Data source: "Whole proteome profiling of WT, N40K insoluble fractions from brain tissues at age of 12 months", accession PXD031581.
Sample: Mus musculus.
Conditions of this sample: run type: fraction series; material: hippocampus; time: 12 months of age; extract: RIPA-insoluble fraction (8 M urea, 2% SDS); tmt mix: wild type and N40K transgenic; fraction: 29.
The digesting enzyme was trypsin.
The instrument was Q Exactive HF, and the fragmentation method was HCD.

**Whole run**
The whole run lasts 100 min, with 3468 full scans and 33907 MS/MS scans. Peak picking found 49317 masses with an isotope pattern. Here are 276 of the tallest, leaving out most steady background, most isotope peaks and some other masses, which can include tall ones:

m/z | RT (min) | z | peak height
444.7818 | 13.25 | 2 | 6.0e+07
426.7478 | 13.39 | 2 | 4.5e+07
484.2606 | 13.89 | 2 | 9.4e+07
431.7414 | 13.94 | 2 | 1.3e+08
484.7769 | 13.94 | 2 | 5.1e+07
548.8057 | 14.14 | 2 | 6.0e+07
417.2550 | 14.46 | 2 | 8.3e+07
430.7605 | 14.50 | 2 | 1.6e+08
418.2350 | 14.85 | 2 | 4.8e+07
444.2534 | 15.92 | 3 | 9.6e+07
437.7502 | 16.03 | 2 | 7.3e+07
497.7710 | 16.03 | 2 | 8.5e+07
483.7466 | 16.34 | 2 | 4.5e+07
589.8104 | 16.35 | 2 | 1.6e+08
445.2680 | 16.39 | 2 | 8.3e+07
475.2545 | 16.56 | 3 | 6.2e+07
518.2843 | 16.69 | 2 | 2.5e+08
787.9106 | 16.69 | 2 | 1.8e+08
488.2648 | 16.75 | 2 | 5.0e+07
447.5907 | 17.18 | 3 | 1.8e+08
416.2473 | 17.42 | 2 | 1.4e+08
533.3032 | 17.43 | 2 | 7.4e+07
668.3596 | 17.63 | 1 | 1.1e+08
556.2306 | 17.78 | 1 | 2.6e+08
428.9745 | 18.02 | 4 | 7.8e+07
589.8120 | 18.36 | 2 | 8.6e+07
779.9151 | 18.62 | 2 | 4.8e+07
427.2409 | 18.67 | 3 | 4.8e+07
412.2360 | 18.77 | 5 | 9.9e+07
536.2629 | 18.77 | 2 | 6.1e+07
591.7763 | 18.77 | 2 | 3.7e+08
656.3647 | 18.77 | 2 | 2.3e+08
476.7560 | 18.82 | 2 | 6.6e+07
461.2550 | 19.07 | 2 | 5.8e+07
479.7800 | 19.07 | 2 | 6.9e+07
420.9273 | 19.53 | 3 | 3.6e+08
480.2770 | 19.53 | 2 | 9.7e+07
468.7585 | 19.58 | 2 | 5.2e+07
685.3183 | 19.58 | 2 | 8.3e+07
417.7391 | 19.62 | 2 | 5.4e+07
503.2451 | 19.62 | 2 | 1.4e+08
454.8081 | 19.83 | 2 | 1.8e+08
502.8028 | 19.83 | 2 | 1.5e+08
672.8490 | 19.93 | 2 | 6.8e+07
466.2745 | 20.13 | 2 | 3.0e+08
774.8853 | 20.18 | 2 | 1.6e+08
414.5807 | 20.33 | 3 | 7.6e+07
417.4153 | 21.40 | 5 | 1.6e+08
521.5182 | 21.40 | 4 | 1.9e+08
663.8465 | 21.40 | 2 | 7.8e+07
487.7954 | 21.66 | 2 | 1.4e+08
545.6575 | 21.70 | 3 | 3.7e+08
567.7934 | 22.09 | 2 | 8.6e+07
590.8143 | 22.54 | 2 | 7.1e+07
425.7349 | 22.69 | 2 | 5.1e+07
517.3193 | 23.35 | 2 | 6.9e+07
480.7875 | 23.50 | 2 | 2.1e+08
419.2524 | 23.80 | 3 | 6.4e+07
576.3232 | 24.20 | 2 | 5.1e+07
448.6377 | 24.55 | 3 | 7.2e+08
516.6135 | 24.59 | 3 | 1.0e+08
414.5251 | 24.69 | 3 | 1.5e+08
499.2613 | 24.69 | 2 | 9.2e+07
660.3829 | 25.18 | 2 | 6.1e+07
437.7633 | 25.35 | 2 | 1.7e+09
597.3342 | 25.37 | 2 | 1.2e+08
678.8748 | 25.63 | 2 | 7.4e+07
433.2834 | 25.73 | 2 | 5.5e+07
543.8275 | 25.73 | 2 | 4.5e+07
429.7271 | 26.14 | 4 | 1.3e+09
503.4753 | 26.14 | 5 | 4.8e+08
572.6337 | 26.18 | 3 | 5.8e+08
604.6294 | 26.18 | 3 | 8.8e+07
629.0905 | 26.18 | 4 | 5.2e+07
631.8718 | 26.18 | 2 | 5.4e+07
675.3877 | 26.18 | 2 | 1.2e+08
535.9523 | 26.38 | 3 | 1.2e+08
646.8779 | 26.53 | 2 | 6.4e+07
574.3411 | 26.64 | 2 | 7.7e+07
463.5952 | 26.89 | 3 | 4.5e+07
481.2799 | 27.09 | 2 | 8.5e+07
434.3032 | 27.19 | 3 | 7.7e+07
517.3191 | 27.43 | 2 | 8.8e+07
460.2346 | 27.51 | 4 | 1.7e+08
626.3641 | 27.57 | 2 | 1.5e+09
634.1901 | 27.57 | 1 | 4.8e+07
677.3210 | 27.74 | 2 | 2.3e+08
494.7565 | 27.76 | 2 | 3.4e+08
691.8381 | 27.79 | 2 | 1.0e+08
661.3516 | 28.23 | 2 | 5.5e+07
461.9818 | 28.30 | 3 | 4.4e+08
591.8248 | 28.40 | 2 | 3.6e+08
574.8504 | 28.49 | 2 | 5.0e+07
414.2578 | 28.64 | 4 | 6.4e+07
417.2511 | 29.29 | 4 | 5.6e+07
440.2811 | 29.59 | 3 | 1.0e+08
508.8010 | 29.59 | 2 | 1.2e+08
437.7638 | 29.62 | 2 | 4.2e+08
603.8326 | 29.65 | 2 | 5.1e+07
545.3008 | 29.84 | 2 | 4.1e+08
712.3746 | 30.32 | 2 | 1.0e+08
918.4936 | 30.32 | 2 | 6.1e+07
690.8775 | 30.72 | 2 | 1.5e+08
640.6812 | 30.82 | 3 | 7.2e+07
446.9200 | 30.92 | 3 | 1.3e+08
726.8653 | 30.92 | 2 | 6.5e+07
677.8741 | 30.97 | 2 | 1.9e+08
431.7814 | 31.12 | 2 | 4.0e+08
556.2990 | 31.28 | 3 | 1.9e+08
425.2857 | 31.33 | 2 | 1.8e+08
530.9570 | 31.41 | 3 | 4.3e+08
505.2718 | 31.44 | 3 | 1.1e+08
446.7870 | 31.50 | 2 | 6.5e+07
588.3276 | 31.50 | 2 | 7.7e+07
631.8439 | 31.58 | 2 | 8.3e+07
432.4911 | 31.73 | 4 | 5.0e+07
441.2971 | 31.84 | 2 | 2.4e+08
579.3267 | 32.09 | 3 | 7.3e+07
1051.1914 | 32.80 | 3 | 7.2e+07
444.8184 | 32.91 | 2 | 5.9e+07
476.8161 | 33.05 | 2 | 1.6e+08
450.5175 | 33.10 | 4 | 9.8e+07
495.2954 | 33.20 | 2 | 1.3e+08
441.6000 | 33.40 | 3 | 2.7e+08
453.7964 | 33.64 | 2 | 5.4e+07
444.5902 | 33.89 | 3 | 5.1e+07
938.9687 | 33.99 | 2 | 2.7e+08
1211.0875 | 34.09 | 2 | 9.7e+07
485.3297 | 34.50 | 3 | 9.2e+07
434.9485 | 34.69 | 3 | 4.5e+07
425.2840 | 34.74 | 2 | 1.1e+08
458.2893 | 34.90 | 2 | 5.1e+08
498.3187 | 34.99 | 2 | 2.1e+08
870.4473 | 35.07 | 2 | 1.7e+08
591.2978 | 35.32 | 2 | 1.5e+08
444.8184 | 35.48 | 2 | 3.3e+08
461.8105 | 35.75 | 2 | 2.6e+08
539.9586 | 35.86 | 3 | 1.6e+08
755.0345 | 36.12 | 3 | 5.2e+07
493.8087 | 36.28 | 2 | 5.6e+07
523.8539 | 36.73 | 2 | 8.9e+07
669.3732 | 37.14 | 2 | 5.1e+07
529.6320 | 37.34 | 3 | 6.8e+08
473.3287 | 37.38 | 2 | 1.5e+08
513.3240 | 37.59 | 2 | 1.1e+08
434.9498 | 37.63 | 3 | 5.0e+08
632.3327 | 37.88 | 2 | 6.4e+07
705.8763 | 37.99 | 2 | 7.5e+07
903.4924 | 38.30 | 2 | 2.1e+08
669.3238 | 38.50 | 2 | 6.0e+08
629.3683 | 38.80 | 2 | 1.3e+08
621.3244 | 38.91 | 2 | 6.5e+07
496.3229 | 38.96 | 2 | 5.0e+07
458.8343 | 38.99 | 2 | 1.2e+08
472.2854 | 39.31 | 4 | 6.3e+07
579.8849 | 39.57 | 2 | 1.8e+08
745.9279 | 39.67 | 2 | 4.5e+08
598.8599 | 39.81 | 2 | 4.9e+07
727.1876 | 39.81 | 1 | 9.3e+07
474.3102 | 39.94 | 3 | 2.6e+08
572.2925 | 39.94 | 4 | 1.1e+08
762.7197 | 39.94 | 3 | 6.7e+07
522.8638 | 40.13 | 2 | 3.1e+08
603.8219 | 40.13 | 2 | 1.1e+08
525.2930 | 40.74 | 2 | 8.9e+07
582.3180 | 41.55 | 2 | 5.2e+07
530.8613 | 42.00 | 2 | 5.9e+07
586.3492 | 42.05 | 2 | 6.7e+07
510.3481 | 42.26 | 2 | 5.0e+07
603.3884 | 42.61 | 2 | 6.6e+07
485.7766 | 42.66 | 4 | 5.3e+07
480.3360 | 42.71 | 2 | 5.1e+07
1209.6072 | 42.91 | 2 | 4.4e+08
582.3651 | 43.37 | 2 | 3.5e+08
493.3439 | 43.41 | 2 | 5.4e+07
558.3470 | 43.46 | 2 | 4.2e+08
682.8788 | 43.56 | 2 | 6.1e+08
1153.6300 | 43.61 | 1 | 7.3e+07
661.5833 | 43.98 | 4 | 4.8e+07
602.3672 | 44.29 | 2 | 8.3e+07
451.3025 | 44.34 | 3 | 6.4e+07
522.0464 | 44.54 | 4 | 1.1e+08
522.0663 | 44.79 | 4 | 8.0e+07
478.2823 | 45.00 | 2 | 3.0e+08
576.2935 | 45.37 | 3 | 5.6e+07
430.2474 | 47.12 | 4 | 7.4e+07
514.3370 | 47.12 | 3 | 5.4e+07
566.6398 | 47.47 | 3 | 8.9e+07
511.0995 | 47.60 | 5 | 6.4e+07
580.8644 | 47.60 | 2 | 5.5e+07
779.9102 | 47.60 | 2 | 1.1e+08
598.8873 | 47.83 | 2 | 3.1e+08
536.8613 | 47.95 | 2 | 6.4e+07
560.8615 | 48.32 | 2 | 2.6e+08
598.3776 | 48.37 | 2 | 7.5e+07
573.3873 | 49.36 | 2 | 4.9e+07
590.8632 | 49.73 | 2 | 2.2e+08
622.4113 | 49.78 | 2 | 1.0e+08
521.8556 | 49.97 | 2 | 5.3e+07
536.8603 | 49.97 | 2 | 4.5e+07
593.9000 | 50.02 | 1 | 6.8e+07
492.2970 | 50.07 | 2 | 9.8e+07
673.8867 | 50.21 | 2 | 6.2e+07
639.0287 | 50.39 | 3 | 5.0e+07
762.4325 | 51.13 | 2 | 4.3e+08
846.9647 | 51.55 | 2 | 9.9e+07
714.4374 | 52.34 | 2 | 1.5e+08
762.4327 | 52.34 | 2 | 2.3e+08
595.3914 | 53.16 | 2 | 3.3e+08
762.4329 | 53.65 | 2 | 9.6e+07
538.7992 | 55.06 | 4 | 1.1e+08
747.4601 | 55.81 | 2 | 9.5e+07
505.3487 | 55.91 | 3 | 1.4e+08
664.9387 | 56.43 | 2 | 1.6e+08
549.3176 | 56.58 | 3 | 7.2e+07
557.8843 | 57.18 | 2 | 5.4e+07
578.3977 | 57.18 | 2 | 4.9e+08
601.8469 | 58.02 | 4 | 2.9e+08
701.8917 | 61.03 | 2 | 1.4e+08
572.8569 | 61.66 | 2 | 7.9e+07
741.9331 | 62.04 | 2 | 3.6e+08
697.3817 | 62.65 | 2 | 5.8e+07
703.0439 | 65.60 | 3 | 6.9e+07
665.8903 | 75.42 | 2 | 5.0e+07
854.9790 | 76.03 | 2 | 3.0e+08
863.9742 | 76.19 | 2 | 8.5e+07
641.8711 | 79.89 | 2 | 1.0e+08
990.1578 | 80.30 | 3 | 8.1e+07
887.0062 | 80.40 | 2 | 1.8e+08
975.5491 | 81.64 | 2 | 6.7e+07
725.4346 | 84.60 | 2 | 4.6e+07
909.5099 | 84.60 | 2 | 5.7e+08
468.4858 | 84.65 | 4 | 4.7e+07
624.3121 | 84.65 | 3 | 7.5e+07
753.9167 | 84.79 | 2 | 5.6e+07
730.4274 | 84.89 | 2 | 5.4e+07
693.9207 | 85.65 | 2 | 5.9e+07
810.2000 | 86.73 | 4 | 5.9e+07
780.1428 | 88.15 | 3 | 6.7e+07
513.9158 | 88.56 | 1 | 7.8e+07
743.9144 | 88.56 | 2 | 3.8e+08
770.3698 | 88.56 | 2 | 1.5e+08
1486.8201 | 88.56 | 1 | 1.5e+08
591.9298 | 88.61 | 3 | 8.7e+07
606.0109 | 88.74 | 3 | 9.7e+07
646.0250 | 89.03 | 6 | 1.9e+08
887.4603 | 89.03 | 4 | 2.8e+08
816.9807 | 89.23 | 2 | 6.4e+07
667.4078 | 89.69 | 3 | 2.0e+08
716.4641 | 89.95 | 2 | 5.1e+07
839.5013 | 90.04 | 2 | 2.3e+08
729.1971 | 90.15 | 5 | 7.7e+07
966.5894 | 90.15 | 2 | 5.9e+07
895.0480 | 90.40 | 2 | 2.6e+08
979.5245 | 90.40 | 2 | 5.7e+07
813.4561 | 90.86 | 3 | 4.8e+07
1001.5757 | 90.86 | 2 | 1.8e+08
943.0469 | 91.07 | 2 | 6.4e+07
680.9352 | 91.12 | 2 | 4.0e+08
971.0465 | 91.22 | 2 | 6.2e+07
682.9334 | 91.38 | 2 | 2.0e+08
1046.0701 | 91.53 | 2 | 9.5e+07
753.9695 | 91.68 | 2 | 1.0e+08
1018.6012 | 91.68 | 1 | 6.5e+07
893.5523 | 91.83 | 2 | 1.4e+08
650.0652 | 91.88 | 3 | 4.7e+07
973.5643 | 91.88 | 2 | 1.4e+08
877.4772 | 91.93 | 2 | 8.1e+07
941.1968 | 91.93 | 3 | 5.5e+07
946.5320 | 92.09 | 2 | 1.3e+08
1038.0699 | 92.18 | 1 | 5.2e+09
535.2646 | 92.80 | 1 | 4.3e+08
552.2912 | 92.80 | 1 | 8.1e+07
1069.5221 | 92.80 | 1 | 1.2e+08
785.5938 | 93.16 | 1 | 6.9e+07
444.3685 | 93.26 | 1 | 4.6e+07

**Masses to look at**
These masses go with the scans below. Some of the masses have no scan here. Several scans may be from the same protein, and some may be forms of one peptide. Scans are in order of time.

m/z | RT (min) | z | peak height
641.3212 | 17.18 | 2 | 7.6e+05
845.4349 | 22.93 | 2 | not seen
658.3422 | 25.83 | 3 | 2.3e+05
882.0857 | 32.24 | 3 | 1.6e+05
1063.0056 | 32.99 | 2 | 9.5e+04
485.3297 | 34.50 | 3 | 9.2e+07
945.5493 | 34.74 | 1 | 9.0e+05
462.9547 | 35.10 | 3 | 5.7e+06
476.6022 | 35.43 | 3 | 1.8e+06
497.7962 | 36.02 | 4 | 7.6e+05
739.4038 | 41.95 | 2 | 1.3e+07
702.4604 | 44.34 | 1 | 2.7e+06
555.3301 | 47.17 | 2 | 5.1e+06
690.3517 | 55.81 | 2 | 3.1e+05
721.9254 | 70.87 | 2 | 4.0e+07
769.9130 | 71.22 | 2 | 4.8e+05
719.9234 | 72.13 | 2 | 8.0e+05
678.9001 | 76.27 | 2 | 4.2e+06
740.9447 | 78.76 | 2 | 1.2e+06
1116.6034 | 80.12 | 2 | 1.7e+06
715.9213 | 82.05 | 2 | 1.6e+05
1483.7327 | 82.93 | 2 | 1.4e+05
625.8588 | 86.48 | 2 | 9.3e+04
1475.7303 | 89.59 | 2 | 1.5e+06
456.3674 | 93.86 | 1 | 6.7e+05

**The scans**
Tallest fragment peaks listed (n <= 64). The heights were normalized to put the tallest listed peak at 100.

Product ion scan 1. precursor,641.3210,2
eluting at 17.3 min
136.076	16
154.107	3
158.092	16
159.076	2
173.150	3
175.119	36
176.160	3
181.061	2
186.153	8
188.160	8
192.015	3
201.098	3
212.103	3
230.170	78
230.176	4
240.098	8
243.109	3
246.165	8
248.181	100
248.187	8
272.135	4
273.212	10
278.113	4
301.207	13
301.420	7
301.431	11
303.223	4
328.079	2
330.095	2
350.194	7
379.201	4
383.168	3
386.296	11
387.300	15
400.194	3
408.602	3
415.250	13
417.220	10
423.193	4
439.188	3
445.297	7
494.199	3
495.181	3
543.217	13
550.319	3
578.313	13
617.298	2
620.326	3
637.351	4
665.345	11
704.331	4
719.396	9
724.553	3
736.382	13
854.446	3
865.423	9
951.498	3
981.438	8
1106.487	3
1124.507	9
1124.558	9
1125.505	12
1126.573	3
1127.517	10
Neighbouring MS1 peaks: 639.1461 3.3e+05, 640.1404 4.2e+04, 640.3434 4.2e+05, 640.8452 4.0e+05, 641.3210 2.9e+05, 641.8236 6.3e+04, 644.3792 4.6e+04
Identified fragments: 175.12 y1, 417.22 y3, 617.30 y5, 704.33 y6, 981.44 y8, 301.21 b1, 415.25 b2, 578.31 b3, 665.35 b4, 736.38 b5, 865.42 b6, 158.09 y1-NH3, 272.14 y2-NH3, 400.19 y3-NH3, 273.21 a1, 550.32 a3, 637.35 a4, 136.08 imm. Y, 230.17 whole tag
Candidate peptides:
  (+229.16)-ANYSAEQNR - 99%
From: Gap junction alpha-1 protein (Gja1, P23242)

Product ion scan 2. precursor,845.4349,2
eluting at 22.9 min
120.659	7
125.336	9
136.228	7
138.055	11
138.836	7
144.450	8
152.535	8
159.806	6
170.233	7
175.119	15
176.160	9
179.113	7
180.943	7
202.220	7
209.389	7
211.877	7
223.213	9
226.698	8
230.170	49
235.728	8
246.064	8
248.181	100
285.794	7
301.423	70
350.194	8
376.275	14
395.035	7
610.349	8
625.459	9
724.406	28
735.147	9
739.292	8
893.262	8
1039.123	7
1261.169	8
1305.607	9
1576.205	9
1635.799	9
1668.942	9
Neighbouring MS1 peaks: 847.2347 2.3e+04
Identified fragments: -
Candidate peptides: no peptide assigned

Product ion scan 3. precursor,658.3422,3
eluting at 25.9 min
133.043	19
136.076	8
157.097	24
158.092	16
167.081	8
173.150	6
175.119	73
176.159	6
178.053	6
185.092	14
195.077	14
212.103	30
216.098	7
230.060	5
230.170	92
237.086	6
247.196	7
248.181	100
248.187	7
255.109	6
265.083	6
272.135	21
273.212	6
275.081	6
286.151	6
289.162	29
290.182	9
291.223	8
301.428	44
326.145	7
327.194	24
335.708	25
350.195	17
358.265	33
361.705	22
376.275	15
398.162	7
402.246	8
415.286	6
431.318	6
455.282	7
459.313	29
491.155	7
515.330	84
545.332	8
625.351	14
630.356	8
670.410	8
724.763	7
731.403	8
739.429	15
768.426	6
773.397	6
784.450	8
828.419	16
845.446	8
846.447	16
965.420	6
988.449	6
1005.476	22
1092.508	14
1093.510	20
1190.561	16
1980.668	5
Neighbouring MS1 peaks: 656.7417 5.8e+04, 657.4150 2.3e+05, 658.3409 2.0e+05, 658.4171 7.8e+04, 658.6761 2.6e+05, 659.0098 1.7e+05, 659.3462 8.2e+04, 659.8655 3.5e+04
Identified fragments: 175.12 y1, 289.16 y2, 402.25 y3, 515.33 y4, 630.36 y5, 731.40 y6, 845.45 y7, 1005.48 y8, 1092.51 y9, 358.27 b1, 459.31 b2, 670.41 b4, 335.71 b4++, 784.45 b5, 158.09 y1-NH3, 272.14 y2-NH3, 828.42 y7-NH3, 988.45 y8-NH3, 327.19 b4-NH3++, 431.32 a2, 157.10 internal-PS-CO, 167.08 internal-PS-H2O, 185.09 internal-PS, 212.10 internal-PN, 216.10 internal-NT, 275.08 internal-C(+57.02)N, 326.15 internal-PNN, 491.16 internal-C(+57.02)NTD, 133.04 imm. C(cam), 230.17 whole tag
Candidate peptides:
  (+229.16)-KTPNNPSC(+57.02)NTDLINR - 95%
  K(+229.16)TPNNPSC(+57.02)NTDLINR - 5%
Too few site-determining ions to place the modification firmly.
From: Voltage-dependent calcium channel subunit alpha-2/delta-1 (Cacna2d1, O08532)

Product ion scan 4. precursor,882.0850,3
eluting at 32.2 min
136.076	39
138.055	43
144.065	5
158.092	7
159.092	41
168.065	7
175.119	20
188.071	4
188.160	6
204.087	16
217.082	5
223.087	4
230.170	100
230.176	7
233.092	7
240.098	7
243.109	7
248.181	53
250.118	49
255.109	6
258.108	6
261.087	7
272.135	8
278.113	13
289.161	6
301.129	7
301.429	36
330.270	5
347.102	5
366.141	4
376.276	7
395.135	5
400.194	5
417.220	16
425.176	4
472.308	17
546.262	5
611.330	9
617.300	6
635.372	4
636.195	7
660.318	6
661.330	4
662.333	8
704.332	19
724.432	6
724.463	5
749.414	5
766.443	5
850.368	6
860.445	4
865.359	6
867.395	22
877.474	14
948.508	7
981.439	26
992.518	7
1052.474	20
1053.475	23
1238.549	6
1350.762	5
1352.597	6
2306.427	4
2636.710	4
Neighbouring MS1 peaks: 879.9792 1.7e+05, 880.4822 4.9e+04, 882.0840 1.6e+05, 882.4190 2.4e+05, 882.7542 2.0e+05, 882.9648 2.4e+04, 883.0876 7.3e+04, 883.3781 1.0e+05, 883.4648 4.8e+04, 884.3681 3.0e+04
Compared with scan 1, the neutral mass is about 1362.61 Da heavier. Shared peaks include scan 1's y1, y3, y5, y6 and y8.
Identified fragments: 175.12 y1, 289.16 y2, 417.22 y3, 546.26 y4, 617.30 y5, 704.33 y6, 867.40 y7, 981.44 y8, 1052.47 y9, 1238.55 y10, 1352.60 y11, 278.11 b2, 749.41 b4, 877.47 b5, 948.51 b6, 158.09 y1-NH3, 272.14 y2-NH3, 400.19 y3-NH3, 850.37 y7-NH3, 261.09 b2-NH3, 860.45 b5-NH3, 250.12 a2, 217.08 internal-SE, 240.10 internal-EQ-H2O, 243.11 internal-QN, 258.11 internal-EQ, 301.13 internal-NW, 472.31 internal-NK(+229.16), 635.37 internal-YNK(+229.16), 136.08 imm. Y, 159.09 imm. W, 230.17 whole tag, 1053.48 y9 isotope
Candidate peptides:
  NYNK(+229.16)QASEQNWANYSAEQNR - 98%
From: Gap junction alpha-1 protein (Gja1, P23242)

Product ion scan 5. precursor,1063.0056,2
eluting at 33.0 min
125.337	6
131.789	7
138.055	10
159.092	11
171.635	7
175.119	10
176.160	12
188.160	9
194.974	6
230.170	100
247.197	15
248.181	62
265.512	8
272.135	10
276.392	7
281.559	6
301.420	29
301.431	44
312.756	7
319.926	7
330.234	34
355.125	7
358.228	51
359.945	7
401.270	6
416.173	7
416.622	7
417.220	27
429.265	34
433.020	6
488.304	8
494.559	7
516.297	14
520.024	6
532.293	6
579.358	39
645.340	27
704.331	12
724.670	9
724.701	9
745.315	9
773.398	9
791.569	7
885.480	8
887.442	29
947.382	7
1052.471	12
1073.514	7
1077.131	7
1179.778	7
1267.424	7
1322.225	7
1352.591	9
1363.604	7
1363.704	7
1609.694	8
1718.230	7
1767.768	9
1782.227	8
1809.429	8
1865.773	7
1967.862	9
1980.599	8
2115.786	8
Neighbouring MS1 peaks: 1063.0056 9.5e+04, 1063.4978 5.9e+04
Relative to scan 4, this peptide measures about 519.24 Da lighter. Shared peaks include scan 4's y1, y3, y6, y9 and y11. Moved by the same mass: scan 4's b5 to 358.23 (b1 here), b6 to 429.27 (b2 here).
Identified fragments: 175.12 y1, 417.22 y3, 704.33 y6, 1052.47 y9, 1352.59 y11, 1609.69 y13, 1767.77 y15, 358.23 b1, 429.27 b2, 516.30 b3, 645.34 b4, 773.40 b5, 887.44 b6, 1073.51 b7, 272.14 y2-NH3, 330.23 a1, 401.27 a2, 488.30 a3, 159.09 imm. W, 230.17 whole tag
Candidate peptides:
  (+229.16)-QASEQNWANYSAEQNR - 99%
From: Gap junction alpha-1 protein (Gja1, P23242)

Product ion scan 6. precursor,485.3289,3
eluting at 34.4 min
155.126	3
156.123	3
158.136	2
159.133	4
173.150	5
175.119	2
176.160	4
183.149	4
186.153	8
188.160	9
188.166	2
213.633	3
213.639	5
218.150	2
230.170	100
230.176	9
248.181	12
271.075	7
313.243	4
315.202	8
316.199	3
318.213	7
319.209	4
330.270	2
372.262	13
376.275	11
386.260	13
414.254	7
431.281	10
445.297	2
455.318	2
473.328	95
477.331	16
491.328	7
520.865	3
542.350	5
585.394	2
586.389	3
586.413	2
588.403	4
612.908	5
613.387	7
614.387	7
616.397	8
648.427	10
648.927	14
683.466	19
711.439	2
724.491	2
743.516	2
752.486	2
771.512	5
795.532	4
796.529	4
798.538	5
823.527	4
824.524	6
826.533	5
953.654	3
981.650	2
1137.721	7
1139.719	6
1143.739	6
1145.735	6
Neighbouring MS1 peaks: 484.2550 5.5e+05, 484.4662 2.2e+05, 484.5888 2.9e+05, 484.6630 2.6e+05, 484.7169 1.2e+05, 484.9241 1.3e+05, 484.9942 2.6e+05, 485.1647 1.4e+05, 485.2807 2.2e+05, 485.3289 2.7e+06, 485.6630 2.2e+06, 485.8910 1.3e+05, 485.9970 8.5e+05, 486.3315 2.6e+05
Identified fragments: 376.28 y1, 473.33 y2, 586.41 y3, 683.47 y4, 520.87 y5++, 414.25 b2, 771.51 b3, 386.26 b3++, 981.65 b5, 491.33 b5++, 455.32 y2-H2O, 743.52 a3, 953.65 a5, 542.35 internal-SK(+229.16)P, 230.17 whole tag
Candidate peptides:
  (+229.16)-PSK(+229.16)PIPK(+229.16) - 80%

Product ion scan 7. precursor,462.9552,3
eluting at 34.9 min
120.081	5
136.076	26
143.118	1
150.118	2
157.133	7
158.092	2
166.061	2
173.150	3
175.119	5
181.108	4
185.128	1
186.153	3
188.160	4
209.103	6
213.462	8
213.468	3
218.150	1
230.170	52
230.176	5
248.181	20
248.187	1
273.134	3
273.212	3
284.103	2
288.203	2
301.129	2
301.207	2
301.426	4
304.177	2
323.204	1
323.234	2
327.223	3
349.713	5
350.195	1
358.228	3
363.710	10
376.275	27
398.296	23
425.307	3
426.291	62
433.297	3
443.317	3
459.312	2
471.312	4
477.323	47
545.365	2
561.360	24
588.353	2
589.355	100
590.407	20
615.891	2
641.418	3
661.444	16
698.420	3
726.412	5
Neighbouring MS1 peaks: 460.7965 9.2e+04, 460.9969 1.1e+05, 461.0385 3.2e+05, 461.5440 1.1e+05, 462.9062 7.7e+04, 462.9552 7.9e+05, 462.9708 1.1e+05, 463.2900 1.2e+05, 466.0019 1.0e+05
Identified fragments: 376.28 y1, 477.32 y2, 590.41 y3, 661.44 y4, 327.22 b1, 426.29 b2, 589.36 b3, 726.41 b4, 363.71 b4++, 459.31 y2-H2O, 398.30 a2, 561.36 a3, 698.42 a4, 157.13 internal-AI-CO, 181.11 internal-HA-CO, 185.13 internal-AI, 209.10 internal-HA, 273.13 internal-YH-CO, 301.13 internal-YH, 136.08 imm. Y, 230.17 whole tag
Candidate peptides:
  (+229.16)-PVYHAITK(+229.16) - 99%
From: U5 small nuclear ribonucleoprotein 200 kDa helicase (Snrnp200, Q6P4T2)

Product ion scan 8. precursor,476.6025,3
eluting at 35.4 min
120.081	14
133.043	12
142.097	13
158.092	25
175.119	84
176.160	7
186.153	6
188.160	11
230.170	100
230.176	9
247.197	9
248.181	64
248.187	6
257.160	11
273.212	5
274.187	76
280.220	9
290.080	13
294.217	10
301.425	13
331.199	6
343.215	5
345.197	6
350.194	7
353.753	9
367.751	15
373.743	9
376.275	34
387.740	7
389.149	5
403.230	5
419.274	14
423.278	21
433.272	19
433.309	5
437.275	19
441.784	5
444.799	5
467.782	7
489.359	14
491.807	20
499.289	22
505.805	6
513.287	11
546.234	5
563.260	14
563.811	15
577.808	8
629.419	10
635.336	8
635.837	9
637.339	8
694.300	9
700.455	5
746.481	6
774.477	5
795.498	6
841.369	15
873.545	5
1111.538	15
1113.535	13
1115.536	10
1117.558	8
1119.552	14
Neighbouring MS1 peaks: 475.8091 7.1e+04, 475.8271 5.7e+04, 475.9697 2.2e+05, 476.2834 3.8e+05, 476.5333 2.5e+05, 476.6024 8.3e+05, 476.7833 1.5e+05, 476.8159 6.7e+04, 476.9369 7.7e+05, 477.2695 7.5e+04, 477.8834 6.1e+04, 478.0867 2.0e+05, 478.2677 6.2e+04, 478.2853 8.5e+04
Identified fragments: 175.12 y1, 274.19 y2, 403.23 y3, 563.26 y4, 694.30 y5, 841.37 y6, 294.22 b1++, 367.75 b2++, 433.27 b3++, 513.29 b4++, 577.81 b5++, 158.09 y1-NH3, 257.16 y2-NH3, 546.23 y4-NH3, 389.15 internal-C(+57.02)EV, 120.08 imm. F, 133.04 imm. C(cam), 230.17 whole tag
Candidate peptides:
  (+229.16)-K(+229.16)FMC(+57.02)EVR - 99%
From: ATP-dependent RNA helicase A (Dhx9, O70133)

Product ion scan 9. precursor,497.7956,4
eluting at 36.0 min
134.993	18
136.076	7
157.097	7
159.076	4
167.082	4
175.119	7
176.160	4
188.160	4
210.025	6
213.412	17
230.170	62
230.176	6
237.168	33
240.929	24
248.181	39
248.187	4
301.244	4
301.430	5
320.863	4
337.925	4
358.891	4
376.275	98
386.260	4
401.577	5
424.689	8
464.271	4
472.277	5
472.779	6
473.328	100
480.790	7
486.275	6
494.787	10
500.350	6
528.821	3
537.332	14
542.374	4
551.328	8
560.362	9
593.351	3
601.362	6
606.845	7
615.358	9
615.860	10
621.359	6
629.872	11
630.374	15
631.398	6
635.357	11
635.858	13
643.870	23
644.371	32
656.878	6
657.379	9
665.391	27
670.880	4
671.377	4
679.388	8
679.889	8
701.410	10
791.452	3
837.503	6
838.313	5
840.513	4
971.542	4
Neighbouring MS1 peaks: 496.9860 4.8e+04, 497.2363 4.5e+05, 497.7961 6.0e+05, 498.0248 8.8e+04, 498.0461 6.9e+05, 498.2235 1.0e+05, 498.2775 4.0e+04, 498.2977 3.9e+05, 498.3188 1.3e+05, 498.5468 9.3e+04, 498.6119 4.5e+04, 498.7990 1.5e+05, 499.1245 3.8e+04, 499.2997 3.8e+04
Identified fragments: 376.28 y1, 473.33 y2, 237.17 y2++, 560.36 y3, 631.40 y4, 542.37 b2, 494.79 b5++, 551.33 b6++, 615.36 b7++, 643.87 b8++, 679.39 b9++, 971.54 b5-NH3, 486.28 b5-NH3++, 606.85 b7-NH3++, 635.36 b8-NH3++, 670.88 b9-NH3++, 159.08 internal-AS, 136.08 imm. Y, 230.17 whole tag, 615.86 b7++ isotope, 635.86 b8-NH3++ isotope, 644.37 b8++ isotope, 671.38 b9-NH3++ isotope, 679.89 b9++ isotope
Candidate peptides:
  (+229.16)-RRPWYIQGAASPK(+229.16) - 99%
From: Voltage-dependent calcium channel subunit alpha-2/delta-1 (Cacna2d1, O08532)

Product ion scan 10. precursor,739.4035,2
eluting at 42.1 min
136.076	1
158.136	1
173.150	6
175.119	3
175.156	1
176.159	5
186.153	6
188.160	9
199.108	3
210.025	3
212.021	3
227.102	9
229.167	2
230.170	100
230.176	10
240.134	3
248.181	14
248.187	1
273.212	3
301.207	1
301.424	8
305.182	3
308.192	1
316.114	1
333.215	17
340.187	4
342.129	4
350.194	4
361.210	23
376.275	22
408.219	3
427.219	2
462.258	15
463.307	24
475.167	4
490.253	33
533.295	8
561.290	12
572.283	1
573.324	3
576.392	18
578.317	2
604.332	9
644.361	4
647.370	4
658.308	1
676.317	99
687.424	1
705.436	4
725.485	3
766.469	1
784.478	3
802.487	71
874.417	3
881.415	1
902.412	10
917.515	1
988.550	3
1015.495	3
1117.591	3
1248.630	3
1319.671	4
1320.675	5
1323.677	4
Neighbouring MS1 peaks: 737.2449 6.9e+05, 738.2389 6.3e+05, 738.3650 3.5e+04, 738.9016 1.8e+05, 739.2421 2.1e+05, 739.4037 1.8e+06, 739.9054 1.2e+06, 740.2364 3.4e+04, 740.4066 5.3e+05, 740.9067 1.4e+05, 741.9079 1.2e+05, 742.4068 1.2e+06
Identified fragments: 376.28 y1, 463.31 y2, 576.39 y3, 705.44 y4, 802.49 y5, 917.52 y6, 988.55 y7, 1117.59 y8, 361.21 b1, 490.25 b2, 561.29 b3, 676.32 b4, 902.41 b6, 1015.50 b7, 687.42 y4-H2O, 784.48 y5-H2O, 658.31 b4-H2O, 333.22 a1, 462.26 a2, 533.30 a3, 874.42 a6, 199.11 internal-PE-CO, 227.10 internal-PE, 316.11 internal-EAD, 340.19 internal-PEL, 342.13 internal-DPE, 427.22 internal-PELS, 230.17 whole tag
Candidate peptides:
  (+229.16)-MEADPELSK(+229.16) - 99%
From: U5 small nuclear ribonucleoprotein 200 kDa helicase (Snrnp200, Q6P4T2)

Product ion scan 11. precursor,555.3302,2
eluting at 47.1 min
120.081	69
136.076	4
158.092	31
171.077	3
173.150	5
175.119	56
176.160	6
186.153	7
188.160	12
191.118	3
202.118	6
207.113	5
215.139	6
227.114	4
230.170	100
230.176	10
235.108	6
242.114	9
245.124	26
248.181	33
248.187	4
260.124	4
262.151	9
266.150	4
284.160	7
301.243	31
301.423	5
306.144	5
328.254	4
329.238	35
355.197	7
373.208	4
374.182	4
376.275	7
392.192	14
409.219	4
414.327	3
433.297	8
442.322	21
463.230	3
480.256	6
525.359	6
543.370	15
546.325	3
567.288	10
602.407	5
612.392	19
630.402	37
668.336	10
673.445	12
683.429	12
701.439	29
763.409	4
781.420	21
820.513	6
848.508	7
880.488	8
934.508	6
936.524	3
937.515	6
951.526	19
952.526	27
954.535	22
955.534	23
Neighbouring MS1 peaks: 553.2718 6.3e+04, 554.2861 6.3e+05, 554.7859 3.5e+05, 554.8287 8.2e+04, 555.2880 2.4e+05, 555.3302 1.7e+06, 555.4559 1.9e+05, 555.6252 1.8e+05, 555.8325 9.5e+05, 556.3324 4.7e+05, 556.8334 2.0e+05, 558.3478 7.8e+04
Identified fragments: 175.12 y1, 262.15 y2, 409.22 y3, 480.26 y4, 567.29 y5, 668.34 y6, 781.42 y7, 329.24 b1, 442.32 b2, 543.37 b3, 630.40 b4, 701.44 b5, 848.51 b6, 158.09 y1-NH3, 245.12 y2-NH3, 392.19 y3-NH3, 463.23 y4-NH3, 763.41 y7-H2O, 525.36 b3-H2O, 612.39 b4-H2O, 683.43 b5-H2O, 301.24 a1, 414.33 a2, 602.41 a4, 673.45 a5, 820.51 a6, 546.33 p-H2O++, 207.11 internal-FS-CO, 215.14 internal-LT, 235.11 internal-FS, 242.11 internal-TSA-H2O, 260.12 internal-TSA, 306.14 internal-SAF, 373.21 internal-LTSA, 120.08 imm. F, 230.17 whole tag
Candidate peptides:
  (+229.16)-VLTSAFSR - 99%
From: N-terminal kinase-like protein (Scyl1, Q9EQC5)

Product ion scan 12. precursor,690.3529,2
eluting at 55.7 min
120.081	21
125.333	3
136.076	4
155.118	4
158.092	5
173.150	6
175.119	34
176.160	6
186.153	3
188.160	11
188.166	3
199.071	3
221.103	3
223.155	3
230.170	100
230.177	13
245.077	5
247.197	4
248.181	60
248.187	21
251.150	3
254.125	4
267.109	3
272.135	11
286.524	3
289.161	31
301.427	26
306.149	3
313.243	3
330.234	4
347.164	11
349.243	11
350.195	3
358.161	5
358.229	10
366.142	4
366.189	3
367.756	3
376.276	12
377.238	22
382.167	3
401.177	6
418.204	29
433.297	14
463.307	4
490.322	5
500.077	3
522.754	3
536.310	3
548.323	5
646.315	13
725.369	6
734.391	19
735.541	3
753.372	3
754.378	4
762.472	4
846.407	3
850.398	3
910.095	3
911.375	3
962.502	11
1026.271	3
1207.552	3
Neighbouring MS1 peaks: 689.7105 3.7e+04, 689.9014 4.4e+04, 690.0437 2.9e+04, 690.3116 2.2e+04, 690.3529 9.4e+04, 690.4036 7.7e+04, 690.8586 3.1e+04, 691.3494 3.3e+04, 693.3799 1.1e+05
Identified fragments: 175.12 y1, 289.16 y2, 418.20 y3, 646.32 y5, 377.24 b1, 490.32 b2, 734.39 b4, 962.50 b6, 158.09 y1-NH3, 272.14 y2-NH3, 401.18 y3-NH3, 349.24 a1, 358.16 internal-IED, 120.08 imm. F, 230.17 whole tag
Candidate peptides:
  (+229.16)-FIEDLDENR - 99%
From: Interleukin-1 receptor accessory protein-like 1 (Il1rapl1, P59823)

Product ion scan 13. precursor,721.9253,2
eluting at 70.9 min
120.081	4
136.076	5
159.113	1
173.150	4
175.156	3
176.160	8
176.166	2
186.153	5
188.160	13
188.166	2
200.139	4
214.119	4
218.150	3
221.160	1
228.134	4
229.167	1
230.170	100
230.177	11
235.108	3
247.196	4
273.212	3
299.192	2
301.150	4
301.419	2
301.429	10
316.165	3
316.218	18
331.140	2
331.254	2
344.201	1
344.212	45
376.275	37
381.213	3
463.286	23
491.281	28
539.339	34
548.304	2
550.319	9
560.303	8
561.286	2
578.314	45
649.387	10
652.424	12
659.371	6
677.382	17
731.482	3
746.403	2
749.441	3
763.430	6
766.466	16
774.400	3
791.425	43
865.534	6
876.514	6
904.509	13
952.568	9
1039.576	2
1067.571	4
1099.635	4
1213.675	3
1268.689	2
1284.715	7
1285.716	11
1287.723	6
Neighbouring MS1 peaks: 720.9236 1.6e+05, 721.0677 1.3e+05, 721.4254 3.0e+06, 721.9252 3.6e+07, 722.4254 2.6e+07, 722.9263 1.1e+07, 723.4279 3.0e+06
Identified fragments: 376.28 y1, 539.34 y2, 652.42 y3, 766.47 y4, 865.53 y5, 952.57 y6, 1099.64 y7, 550.32 y7++, 344.21 b1, 491.28 b2, 578.31 b3, 677.38 b4, 791.43 b5, 904.51 b6, 1067.57 b7, 749.44 y4-NH3, 560.30 b3-H2O, 561.29 b3-NH3, 659.37 b4-H2O, 774.40 b5-NH3, 316.22 a1, 463.29 a2, 649.39 a4, 763.43 a5, 876.51 a6, 1039.58 a7, 200.14 internal-NL-CO, 214.12 internal-VN, 228.13 internal-NL, 235.11 internal-FS, 301.15 internal-SVN, 120.08 imm. F, 136.08 imm. Y, 230.17 whole tag
Candidate peptides:
  (+229.16)-NFSVNLYK(+229.16) - 99%
From: Sorting and assembly machinery component 50 homolog (Samm50, Q8BGH2)

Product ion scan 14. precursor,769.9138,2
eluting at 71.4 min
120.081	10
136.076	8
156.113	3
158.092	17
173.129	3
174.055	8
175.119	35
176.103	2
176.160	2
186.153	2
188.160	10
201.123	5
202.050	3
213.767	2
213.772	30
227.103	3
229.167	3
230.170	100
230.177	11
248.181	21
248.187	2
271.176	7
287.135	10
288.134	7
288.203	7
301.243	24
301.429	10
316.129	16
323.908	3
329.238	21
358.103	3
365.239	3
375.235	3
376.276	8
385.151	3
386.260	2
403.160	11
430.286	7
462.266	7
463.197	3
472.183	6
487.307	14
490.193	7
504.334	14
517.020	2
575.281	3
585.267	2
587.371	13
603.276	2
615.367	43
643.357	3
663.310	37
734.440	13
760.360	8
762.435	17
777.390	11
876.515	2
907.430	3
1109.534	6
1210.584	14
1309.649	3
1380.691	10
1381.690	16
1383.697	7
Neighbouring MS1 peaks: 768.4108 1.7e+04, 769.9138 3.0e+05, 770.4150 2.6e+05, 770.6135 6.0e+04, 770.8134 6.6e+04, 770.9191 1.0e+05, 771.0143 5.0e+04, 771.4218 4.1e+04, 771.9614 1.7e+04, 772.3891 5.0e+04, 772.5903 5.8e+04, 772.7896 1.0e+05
Identified fragments: 175.12 y1, 288.20 y2, 375.24 y3, 462.27 y4, 777.39 y6, 1109.53 y9, 1210.58 y10, 329.24 b1, 430.29 b2, 487.31 b3, 615.37 b4, 762.44 b5, 158.09 y1-NH3, 271.18 y2-NH3, 663.31 y5-NH3, 760.36 y6-NH3, 907.43 y7-NH3, 301.24 a1, 587.37 a4, 734.44 a5, 173.13 internal-SL-CO, 201.12 internal-SL, 287.14 internal-TGQ, 288.13 internal-PW(+31.99)-CO, 316.13 internal-PW(+31.99), 385.15 internal-PW(+31.99)S-H2O, 403.16 internal-PW(+31.99)S, 463.20 internal-FPW(+31.99), 490.19 internal-PW(+31.99)SS, 603.28 internal-PW(+31.99)SSL, 120.08 imm. F, 230.17 whole tag
Candidate peptides:
  (+229.16)-VTGQFPW(+31.99)SSLR - 90%
From: Sorting and assembly machinery component 50 homolog (Samm50, Q8BGH2)

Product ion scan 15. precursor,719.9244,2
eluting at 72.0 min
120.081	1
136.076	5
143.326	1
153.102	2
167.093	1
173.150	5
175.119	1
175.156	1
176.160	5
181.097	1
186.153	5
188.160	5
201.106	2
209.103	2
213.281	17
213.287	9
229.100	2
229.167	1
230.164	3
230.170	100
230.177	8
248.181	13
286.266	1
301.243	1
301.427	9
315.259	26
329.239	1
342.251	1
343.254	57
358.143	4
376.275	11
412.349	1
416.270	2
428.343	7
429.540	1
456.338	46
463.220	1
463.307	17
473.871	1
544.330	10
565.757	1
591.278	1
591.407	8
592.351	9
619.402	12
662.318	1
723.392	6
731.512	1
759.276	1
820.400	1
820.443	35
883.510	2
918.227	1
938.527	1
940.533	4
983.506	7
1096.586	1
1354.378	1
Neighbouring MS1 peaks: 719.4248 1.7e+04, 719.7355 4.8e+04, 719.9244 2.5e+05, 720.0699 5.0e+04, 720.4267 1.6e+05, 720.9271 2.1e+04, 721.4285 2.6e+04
Identified fragments: 376.28 y1, 463.31 y2, 592.35 y3, 723.39 y4, 820.44 y5, 983.51 y6, 1096.59 y7, 343.25 b1, 456.34 b2, 619.40 b3, 315.26 a1, 428.34 a2, 591.41 a3, 201.11 internal-PM-CO, 229.10 internal-PM, 358.14 internal-PME, 136.08 imm. Y, 230.17 whole tag
Candidate peptides:
  (+229.16)-LLYPMESK(+229.16) - 99%
From: Interleukin-1 receptor accessory protein-like 1 (Il1rapl1, P59823)

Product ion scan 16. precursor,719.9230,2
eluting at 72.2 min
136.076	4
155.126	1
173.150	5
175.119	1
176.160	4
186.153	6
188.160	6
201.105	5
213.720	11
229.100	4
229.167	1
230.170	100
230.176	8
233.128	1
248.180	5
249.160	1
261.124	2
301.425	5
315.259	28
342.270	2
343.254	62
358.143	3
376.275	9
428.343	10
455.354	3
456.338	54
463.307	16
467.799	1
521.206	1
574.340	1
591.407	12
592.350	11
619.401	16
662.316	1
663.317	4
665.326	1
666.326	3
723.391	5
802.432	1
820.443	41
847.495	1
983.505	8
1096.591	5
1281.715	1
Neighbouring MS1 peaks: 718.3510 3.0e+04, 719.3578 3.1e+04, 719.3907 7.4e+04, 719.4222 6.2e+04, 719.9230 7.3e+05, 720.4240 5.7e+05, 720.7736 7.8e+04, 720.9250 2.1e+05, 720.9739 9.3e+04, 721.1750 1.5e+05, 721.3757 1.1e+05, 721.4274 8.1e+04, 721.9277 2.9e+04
The same precursor as scan 15 and at about the same time. The peaks in common include scan 15's b3, y1, y2, y3, y4, y5, y6 and y7.
Identified fragments: 376.28 y1, 463.31 y2, 592.35 y3, 723.39 y4, 820.44 y5, 983.51 y6, 1096.59 y7, 343.25 b1, 456.34 b2, 619.40 b3, 847.50 b5, 574.34 y3-H2O, 802.43 y5-H2O, 315.26 a1, 428.34 a2, 591.41 a3, 201.11 internal-PM-CO, 229.10 internal-PM, 233.13 internal-YP-CO, 261.12 internal-YP, 358.14 internal-PME, 521.21 internal-YPME, 136.08 imm. Y, 230.17 whole tag
Candidate peptides:
  (+229.16)-LLYPMESK(+229.16) - 99%
From: Interleukin-1 receptor accessory protein-like 1 (Il1rapl1, P59823)

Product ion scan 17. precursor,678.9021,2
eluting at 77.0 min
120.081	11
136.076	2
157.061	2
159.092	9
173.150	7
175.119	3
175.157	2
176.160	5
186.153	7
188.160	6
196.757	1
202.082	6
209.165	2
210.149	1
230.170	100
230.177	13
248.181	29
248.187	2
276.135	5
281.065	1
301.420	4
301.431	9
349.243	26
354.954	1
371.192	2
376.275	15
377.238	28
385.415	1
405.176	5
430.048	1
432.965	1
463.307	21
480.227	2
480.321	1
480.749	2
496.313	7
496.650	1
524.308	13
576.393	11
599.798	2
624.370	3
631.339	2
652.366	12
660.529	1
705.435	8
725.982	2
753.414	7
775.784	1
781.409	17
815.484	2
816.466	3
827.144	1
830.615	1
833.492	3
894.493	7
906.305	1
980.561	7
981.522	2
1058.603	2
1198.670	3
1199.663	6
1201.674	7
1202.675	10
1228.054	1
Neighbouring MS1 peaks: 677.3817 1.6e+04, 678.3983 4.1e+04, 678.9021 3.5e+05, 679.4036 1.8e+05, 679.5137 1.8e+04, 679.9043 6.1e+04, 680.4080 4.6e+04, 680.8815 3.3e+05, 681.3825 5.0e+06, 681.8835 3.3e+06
Identified fragments: 376.28 y1, 463.31 y2, 576.39 y3, 705.44 y4, 833.49 y5, 980.56 y6, 377.24 b1, 524.31 b2, 652.37 b3, 781.41 b4, 894.49 b5, 981.52 b6, 815.48 y5-H2O, 816.47 y5-NH3, 349.24 a1, 496.31 a2, 624.37 a3, 753.41 a4, 276.14 internal-FQ, 371.19 internal-QEL, 405.18 internal-FQE, 120.08 imm. F, 230.17 whole tag
Candidate peptides:
  (+229.16)-FFQELSK(+229.16) - 99%
From: N-terminal kinase-like protein (Scyl1, Q9EQC5)

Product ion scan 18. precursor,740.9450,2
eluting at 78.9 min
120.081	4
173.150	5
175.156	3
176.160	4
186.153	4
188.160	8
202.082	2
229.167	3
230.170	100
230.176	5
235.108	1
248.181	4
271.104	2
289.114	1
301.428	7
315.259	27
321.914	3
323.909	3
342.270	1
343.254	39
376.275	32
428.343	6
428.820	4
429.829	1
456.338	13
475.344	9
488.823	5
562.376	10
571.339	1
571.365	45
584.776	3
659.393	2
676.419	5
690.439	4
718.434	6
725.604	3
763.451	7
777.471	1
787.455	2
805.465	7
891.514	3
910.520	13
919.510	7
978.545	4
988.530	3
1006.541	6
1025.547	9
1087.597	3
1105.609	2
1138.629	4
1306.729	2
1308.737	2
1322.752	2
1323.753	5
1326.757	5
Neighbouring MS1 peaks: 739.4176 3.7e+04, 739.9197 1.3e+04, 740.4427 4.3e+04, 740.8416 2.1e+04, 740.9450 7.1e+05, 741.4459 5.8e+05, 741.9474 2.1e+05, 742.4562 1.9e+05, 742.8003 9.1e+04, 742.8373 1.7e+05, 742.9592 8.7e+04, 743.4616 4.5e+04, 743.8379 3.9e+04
Identified fragments: 376.28 y1, 475.34 y2, 562.38 y3, 676.42 y4, 763.45 y5, 910.52 y6, 1025.55 y7, 1138.63 y8, 343.25 b1, 456.34 b2, 571.37 b3, 718.43 b4, 805.47 b5, 919.51 b6, 1006.54 b7, 1105.61 b8, 659.39 y4-NH3, 787.46 b5-H2O, 988.53 b7-H2O, 1087.60 b8-H2O, 315.26 a1, 428.34 a2, 690.44 a4, 777.47 a5, 891.51 a6, 978.55 a7, 202.08 internal-SN, 235.11 internal-FS, 271.10 internal-SNS-H2O, 289.11 internal-SNS, 120.08 imm. F, 230.17 whole tag
Candidate peptides:
  (+229.16)-LIDFSNSVK(+229.16) - 99%
From: Plastin-3 (Pls3, B1AX58)

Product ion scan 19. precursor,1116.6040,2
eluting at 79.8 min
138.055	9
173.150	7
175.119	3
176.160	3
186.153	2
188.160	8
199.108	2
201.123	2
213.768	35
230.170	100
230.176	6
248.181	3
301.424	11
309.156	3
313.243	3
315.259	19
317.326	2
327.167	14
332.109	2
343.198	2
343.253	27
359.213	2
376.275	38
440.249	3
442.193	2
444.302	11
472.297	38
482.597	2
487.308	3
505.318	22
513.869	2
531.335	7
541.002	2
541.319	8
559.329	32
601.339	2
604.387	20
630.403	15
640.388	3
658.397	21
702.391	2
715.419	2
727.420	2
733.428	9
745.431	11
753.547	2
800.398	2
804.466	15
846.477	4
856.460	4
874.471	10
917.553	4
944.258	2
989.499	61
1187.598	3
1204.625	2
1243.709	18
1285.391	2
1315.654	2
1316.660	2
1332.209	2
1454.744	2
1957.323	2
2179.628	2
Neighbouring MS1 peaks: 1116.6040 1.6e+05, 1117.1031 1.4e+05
Identified fragments: 376.28 y1, 505.32 y2, 604.39 y3, 733.43 y4, 804.47 y5, 917.55 y6, 1243.71 y9, 343.25 b1, 472.30 b2, 559.33 b3, 658.40 b4, 745.43 b5, 874.47 b6, 989.50 b7, 1187.60 b9, 1315.65 b10, 487.31 y2-H2O, 715.42 y4-H2O, 541.32 b3-H2O, 640.39 b4-H2O, 727.42 b5-H2O, 856.46 b6-H2O, 315.26 a1, 444.30 a2, 531.34 a3, 630.40 a4, 846.48 a6, 199.11 internal-PT, 309.16 internal-PTQ-H2O, 327.17 internal-PTQ, 332.11 internal-SED, 343.20 internal-TQL, 440.25 internal-PTQL, 442.19 internal-DPTQ, 230.17 whole tag, 1316.66 b10 isotope
Candidate peptides:
  (+229.16)-LESVSEDPTQLAEVEK(+229.16) - 99%
From: N-terminal kinase-like protein (Scyl1, Q9EQC5)

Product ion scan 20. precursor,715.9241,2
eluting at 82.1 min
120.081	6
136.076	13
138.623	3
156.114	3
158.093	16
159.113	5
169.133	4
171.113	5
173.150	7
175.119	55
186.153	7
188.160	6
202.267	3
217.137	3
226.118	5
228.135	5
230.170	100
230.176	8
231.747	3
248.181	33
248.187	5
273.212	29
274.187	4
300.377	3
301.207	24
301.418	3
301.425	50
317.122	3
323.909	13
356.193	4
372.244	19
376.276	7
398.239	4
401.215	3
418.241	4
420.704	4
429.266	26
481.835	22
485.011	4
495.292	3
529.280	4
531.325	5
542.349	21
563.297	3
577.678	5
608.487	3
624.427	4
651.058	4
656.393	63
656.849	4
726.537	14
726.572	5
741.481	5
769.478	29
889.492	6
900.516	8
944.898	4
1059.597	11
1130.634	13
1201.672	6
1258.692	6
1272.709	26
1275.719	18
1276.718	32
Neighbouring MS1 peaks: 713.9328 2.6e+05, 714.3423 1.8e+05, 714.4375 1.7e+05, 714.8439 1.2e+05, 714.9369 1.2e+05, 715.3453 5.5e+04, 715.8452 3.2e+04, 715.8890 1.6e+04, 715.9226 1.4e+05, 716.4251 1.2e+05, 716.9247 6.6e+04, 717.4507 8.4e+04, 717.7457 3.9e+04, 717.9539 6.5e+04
Identified fragments: 175.12 y1, 274.19 y2, 418.24 y4, 531.33 y5, 889.49 y8, 1059.60 y10, 1130.63 y11, 301.21 b1, 372.24 b2, 429.27 b3, 542.35 b4, 656.39 b5, 769.48 b6, 900.52 b7, 158.09 y1-NH3, 401.22 y4-NH3, 273.21 a1, 741.48 a6, 171.11 internal-GI, 228.14 internal-IN, 356.19 internal-AGIN, 398.24 internal-GINL, 230.17 whole tag
Candidate peptides:
  (+229.16)-AAGINLMIGSVR - 99%
From: ATP-dependent RNA helicase A (Dhx9, O70133)

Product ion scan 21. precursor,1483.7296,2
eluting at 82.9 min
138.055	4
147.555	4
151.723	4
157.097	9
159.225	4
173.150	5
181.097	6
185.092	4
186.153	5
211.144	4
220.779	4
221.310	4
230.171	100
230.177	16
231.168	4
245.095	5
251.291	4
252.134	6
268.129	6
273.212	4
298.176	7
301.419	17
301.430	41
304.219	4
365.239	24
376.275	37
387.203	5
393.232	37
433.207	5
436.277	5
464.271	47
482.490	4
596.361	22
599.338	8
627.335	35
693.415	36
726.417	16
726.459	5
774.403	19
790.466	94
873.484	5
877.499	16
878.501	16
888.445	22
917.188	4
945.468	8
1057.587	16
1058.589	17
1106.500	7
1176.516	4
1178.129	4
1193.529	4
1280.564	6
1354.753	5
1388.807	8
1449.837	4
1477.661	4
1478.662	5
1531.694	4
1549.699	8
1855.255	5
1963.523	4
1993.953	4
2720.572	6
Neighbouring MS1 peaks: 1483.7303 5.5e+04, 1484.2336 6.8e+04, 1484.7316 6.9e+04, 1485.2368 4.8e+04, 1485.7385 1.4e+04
Identified fragments: 376.28 y1, 596.36 y3, 693.42 y4, 790.47 y5, 877.50 y6, 393.23 b1, 464.27 b2, 627.34 b3, 774.40 b4, 888.45 b5, 945.47 b6, 1477.66 b11, 1057.59 y8-CH4SO, 1354.75 y11-CH4SO, 365.24 a1, 436.28 a2, 599.34 a3, 157.10 internal-SP-CO, 185.09 internal-SP, 211.14 internal-PL, 245.10 internal-PM(+15.99), 252.13 internal-PPG, 298.18 internal-PLS, 230.17 whole tag, 878.50 y6 isotope, 1058.59 y8-CH4SO isotope, 1478.66 b11 isotope
Candidate peptides:
  (+229.16)-YAYFNGC(+57.02)SSPTAPLSPM(+15.99)SPPGYK(+229.16) - 99%
From: Gap junction alpha-1 protein (Gja1, P23242)

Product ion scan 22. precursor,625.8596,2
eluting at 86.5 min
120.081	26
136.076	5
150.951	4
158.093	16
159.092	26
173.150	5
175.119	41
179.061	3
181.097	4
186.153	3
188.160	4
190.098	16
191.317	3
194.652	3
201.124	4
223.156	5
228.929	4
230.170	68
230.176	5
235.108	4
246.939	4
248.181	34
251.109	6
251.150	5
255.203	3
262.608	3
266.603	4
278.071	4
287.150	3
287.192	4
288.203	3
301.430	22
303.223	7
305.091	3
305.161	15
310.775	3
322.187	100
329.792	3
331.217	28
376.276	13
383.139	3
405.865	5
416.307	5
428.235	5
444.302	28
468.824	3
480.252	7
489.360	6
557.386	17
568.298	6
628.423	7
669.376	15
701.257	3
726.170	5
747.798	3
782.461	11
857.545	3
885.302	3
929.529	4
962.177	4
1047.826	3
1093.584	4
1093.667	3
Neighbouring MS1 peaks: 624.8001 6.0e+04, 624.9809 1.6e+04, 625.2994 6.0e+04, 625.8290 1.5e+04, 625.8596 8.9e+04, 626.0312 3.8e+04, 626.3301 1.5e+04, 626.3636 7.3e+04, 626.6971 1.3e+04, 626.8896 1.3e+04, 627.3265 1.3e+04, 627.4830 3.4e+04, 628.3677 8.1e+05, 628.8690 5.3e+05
Identified fragments: 175.12 y1, 322.19 y2, 331.22 b1, 444.30 b2, 557.39 b3, 628.42 b4, 929.53 b6, 158.09 y1-NH3, 305.16 y2-NH3, 303.22 a1, 416.31 a2, 120.08 imm. F, 159.09 imm. W, 230.17 whole tag
Candidate peptides:
  (+229.16)-TIIAWDFR - 98%
From: WD repeat-containing protein 25 (Wdr25, E9Q349)

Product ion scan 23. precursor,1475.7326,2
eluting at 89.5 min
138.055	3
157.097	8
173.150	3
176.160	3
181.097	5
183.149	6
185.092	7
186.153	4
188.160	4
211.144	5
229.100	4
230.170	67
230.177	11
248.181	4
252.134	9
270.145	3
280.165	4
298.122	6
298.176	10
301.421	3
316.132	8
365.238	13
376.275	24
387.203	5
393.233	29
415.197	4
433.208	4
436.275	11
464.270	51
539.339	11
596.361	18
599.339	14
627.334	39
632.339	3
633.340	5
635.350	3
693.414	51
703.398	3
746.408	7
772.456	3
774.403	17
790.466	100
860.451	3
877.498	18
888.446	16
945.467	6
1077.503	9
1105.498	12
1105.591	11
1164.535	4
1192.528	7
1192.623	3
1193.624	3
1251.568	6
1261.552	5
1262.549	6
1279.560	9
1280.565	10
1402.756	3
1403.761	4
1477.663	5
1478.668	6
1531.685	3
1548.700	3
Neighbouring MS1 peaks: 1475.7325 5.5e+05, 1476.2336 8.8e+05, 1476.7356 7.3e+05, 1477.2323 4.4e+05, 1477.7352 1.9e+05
Compared with scan 21, the neutral mass is about 15.99 Da lighter. Shared peaks include that scan's b5, b6, b11, y1, y3, y4, y5 and y6.
Identified fragments: 376.28 y1, 539.34 y2, 596.36 y3, 693.41 y4, 790.47 y5, 877.50 y6, 1105.59 y8, 1192.62 y9, 1402.76 y11, 393.23 b1, 464.27 b2, 627.33 b3, 774.40 b4, 888.45 b5, 945.47 b6, 1105.50 b7, 1192.53 b8, 1279.56 b9, 1477.66 b11, 1548.70 b12, 1261.55 b9-H2O, 1531.69 b12-NH3, 365.24 a1, 436.28 a2, 599.34 a3, 746.41 a4, 860.45 a5, 1077.50 a7, 1164.54 a8, 1251.57 a9, 157.10 internal-SP-CO, 183.15 internal-PL-CO, 185.09 internal-SP, 211.14 internal-PL, 229.10 internal-PM, 252.13 internal-PPG, 270.15 internal-PTA, 280.17 internal-PLS-H2O, 298.12 internal-SPM-H2O, 298.18 internal-PLS, 316.13 internal-SPM, 415.20 internal-PPGY, 230.17 whole tag, 1193.62 y9 isotope, 1262.55 b9-H2O isotope, 1280.57 b9 isotope, 1403.76 y11 isotope, 1478.67 b11 isotope
Candidate peptides:
  (+229.16)-YAYFNGC(+57.02)SSPTAPLSPMSPPGYK(+229.16) - 99%
From: Gap junction alpha-1 protein (Gja1, P23242)

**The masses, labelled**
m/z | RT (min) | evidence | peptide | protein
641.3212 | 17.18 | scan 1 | (+229.16)-ANYSAEQNR | Gja1
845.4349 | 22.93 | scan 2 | unknown | -
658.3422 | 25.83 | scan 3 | (+229.16)-KTPNNPSC(+57.02)NTDLINR (site uncertain) | Cacna2d1
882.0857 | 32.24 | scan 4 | NYNK(+229.16)QASEQNWANYSAEQNR | Gja1
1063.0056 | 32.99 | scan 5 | (+229.16)-QASEQNWANYSAEQNR | Gja1
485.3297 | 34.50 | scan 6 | (+229.16)-PSK(+229.16)PIPK(+229.16) (uncertain) | -
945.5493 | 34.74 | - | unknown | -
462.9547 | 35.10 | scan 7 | (+229.16)-PVYHAITK(+229.16) | Snrnp200
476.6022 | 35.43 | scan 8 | (+229.16)-K(+229.16)FMC(+57.02)EVR | Dhx9
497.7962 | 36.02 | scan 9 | (+229.16)-RRPWYIQGAASPK(+229.16) | Cacna2d1
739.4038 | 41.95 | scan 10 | (+229.16)-MEADPELSK(+229.16) | Snrnp200
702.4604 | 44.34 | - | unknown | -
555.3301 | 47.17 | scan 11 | (+229.16)-VLTSAFSR | Scyl1
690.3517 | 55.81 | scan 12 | (+229.16)-FIEDLDENR | Il1rapl1
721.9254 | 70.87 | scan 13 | (+229.16)-NFSVNLYK(+229.16) | Samm50
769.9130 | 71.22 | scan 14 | (+229.16)-VTGQFPW(+31.99)SSLR | Samm50
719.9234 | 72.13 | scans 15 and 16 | (+229.16)-LLYPMESK(+229.16) | Il1rapl1
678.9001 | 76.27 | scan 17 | (+229.16)-FFQELSK(+229.16) | Scyl1
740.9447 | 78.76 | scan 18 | (+229.16)-LIDFSNSVK(+229.16) | Pls3
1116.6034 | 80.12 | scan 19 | (+229.16)-LESVSEDPTQLAEVEK(+229.16) | Scyl1
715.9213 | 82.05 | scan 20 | (+229.16)-AAGINLMIGSVR | Dhx9
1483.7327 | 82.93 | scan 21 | (+229.16)-YAYFNGC(+57.02)SSPTAPLSPM(+15.99)SPPGYK(+229.16) | Gja1
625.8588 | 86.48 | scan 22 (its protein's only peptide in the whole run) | (+229.16)-TIIAWDFR | Wdr25 (rests on one peptide)
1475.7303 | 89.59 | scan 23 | (+229.16)-YAYFNGC(+57.02)SSPTAPLSPMSPPGYK(+229.16) | Gja1
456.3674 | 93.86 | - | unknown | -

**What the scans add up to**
- Scans 1, 4, 5, 21 and 23: 4 peptides of Gap junction alpha-1 protein (Gja1, P23242). These scans cover residues 265-287 and 300-319 of its 382 residues.
- Scans 3 and 9: 2 peptides of Voltage-dependent calcium channel subunit alpha-2/delta-1 (Cacna2d1, O08532). These scans cover residues 240-252 and 690-704 of its 1103 residues.
- Scans 7 and 10: 2 peptides of U5 small nuclear ribonucleoprotein 200 kDa helicase (Snrnp200, Q6P4T2). These scans cover residues 350-358 and 1545-1552 of its 2136 residues.
- Scans 8 and 20: 2 peptides of ATP-dependent RNA helicase A (Dhx9, O70133). These scans cover residues 33-39 and 1144-1155 of its 1380 residues.
- Scans 11, 17 and 19: 3 peptides of N-terminal kinase-like protein (Scyl1, Q9EQC5). These scans cover residues 293-299, 467-474 and 537-552 of its 806 residues.
- Scans 12, 15 and 16: 2 peptides of Interleukin-1 receptor accessory protein-like 1 (Il1rapl1, P59823). These scans cover residues 244-251 and 289-297 of its 695 residues.
- Scans 13 and 14: 2 peptides of Sorting and assembly machinery component 50 homolog (Samm50, Q8BGH2). These scans cover residues 187-205 of its 469 residues.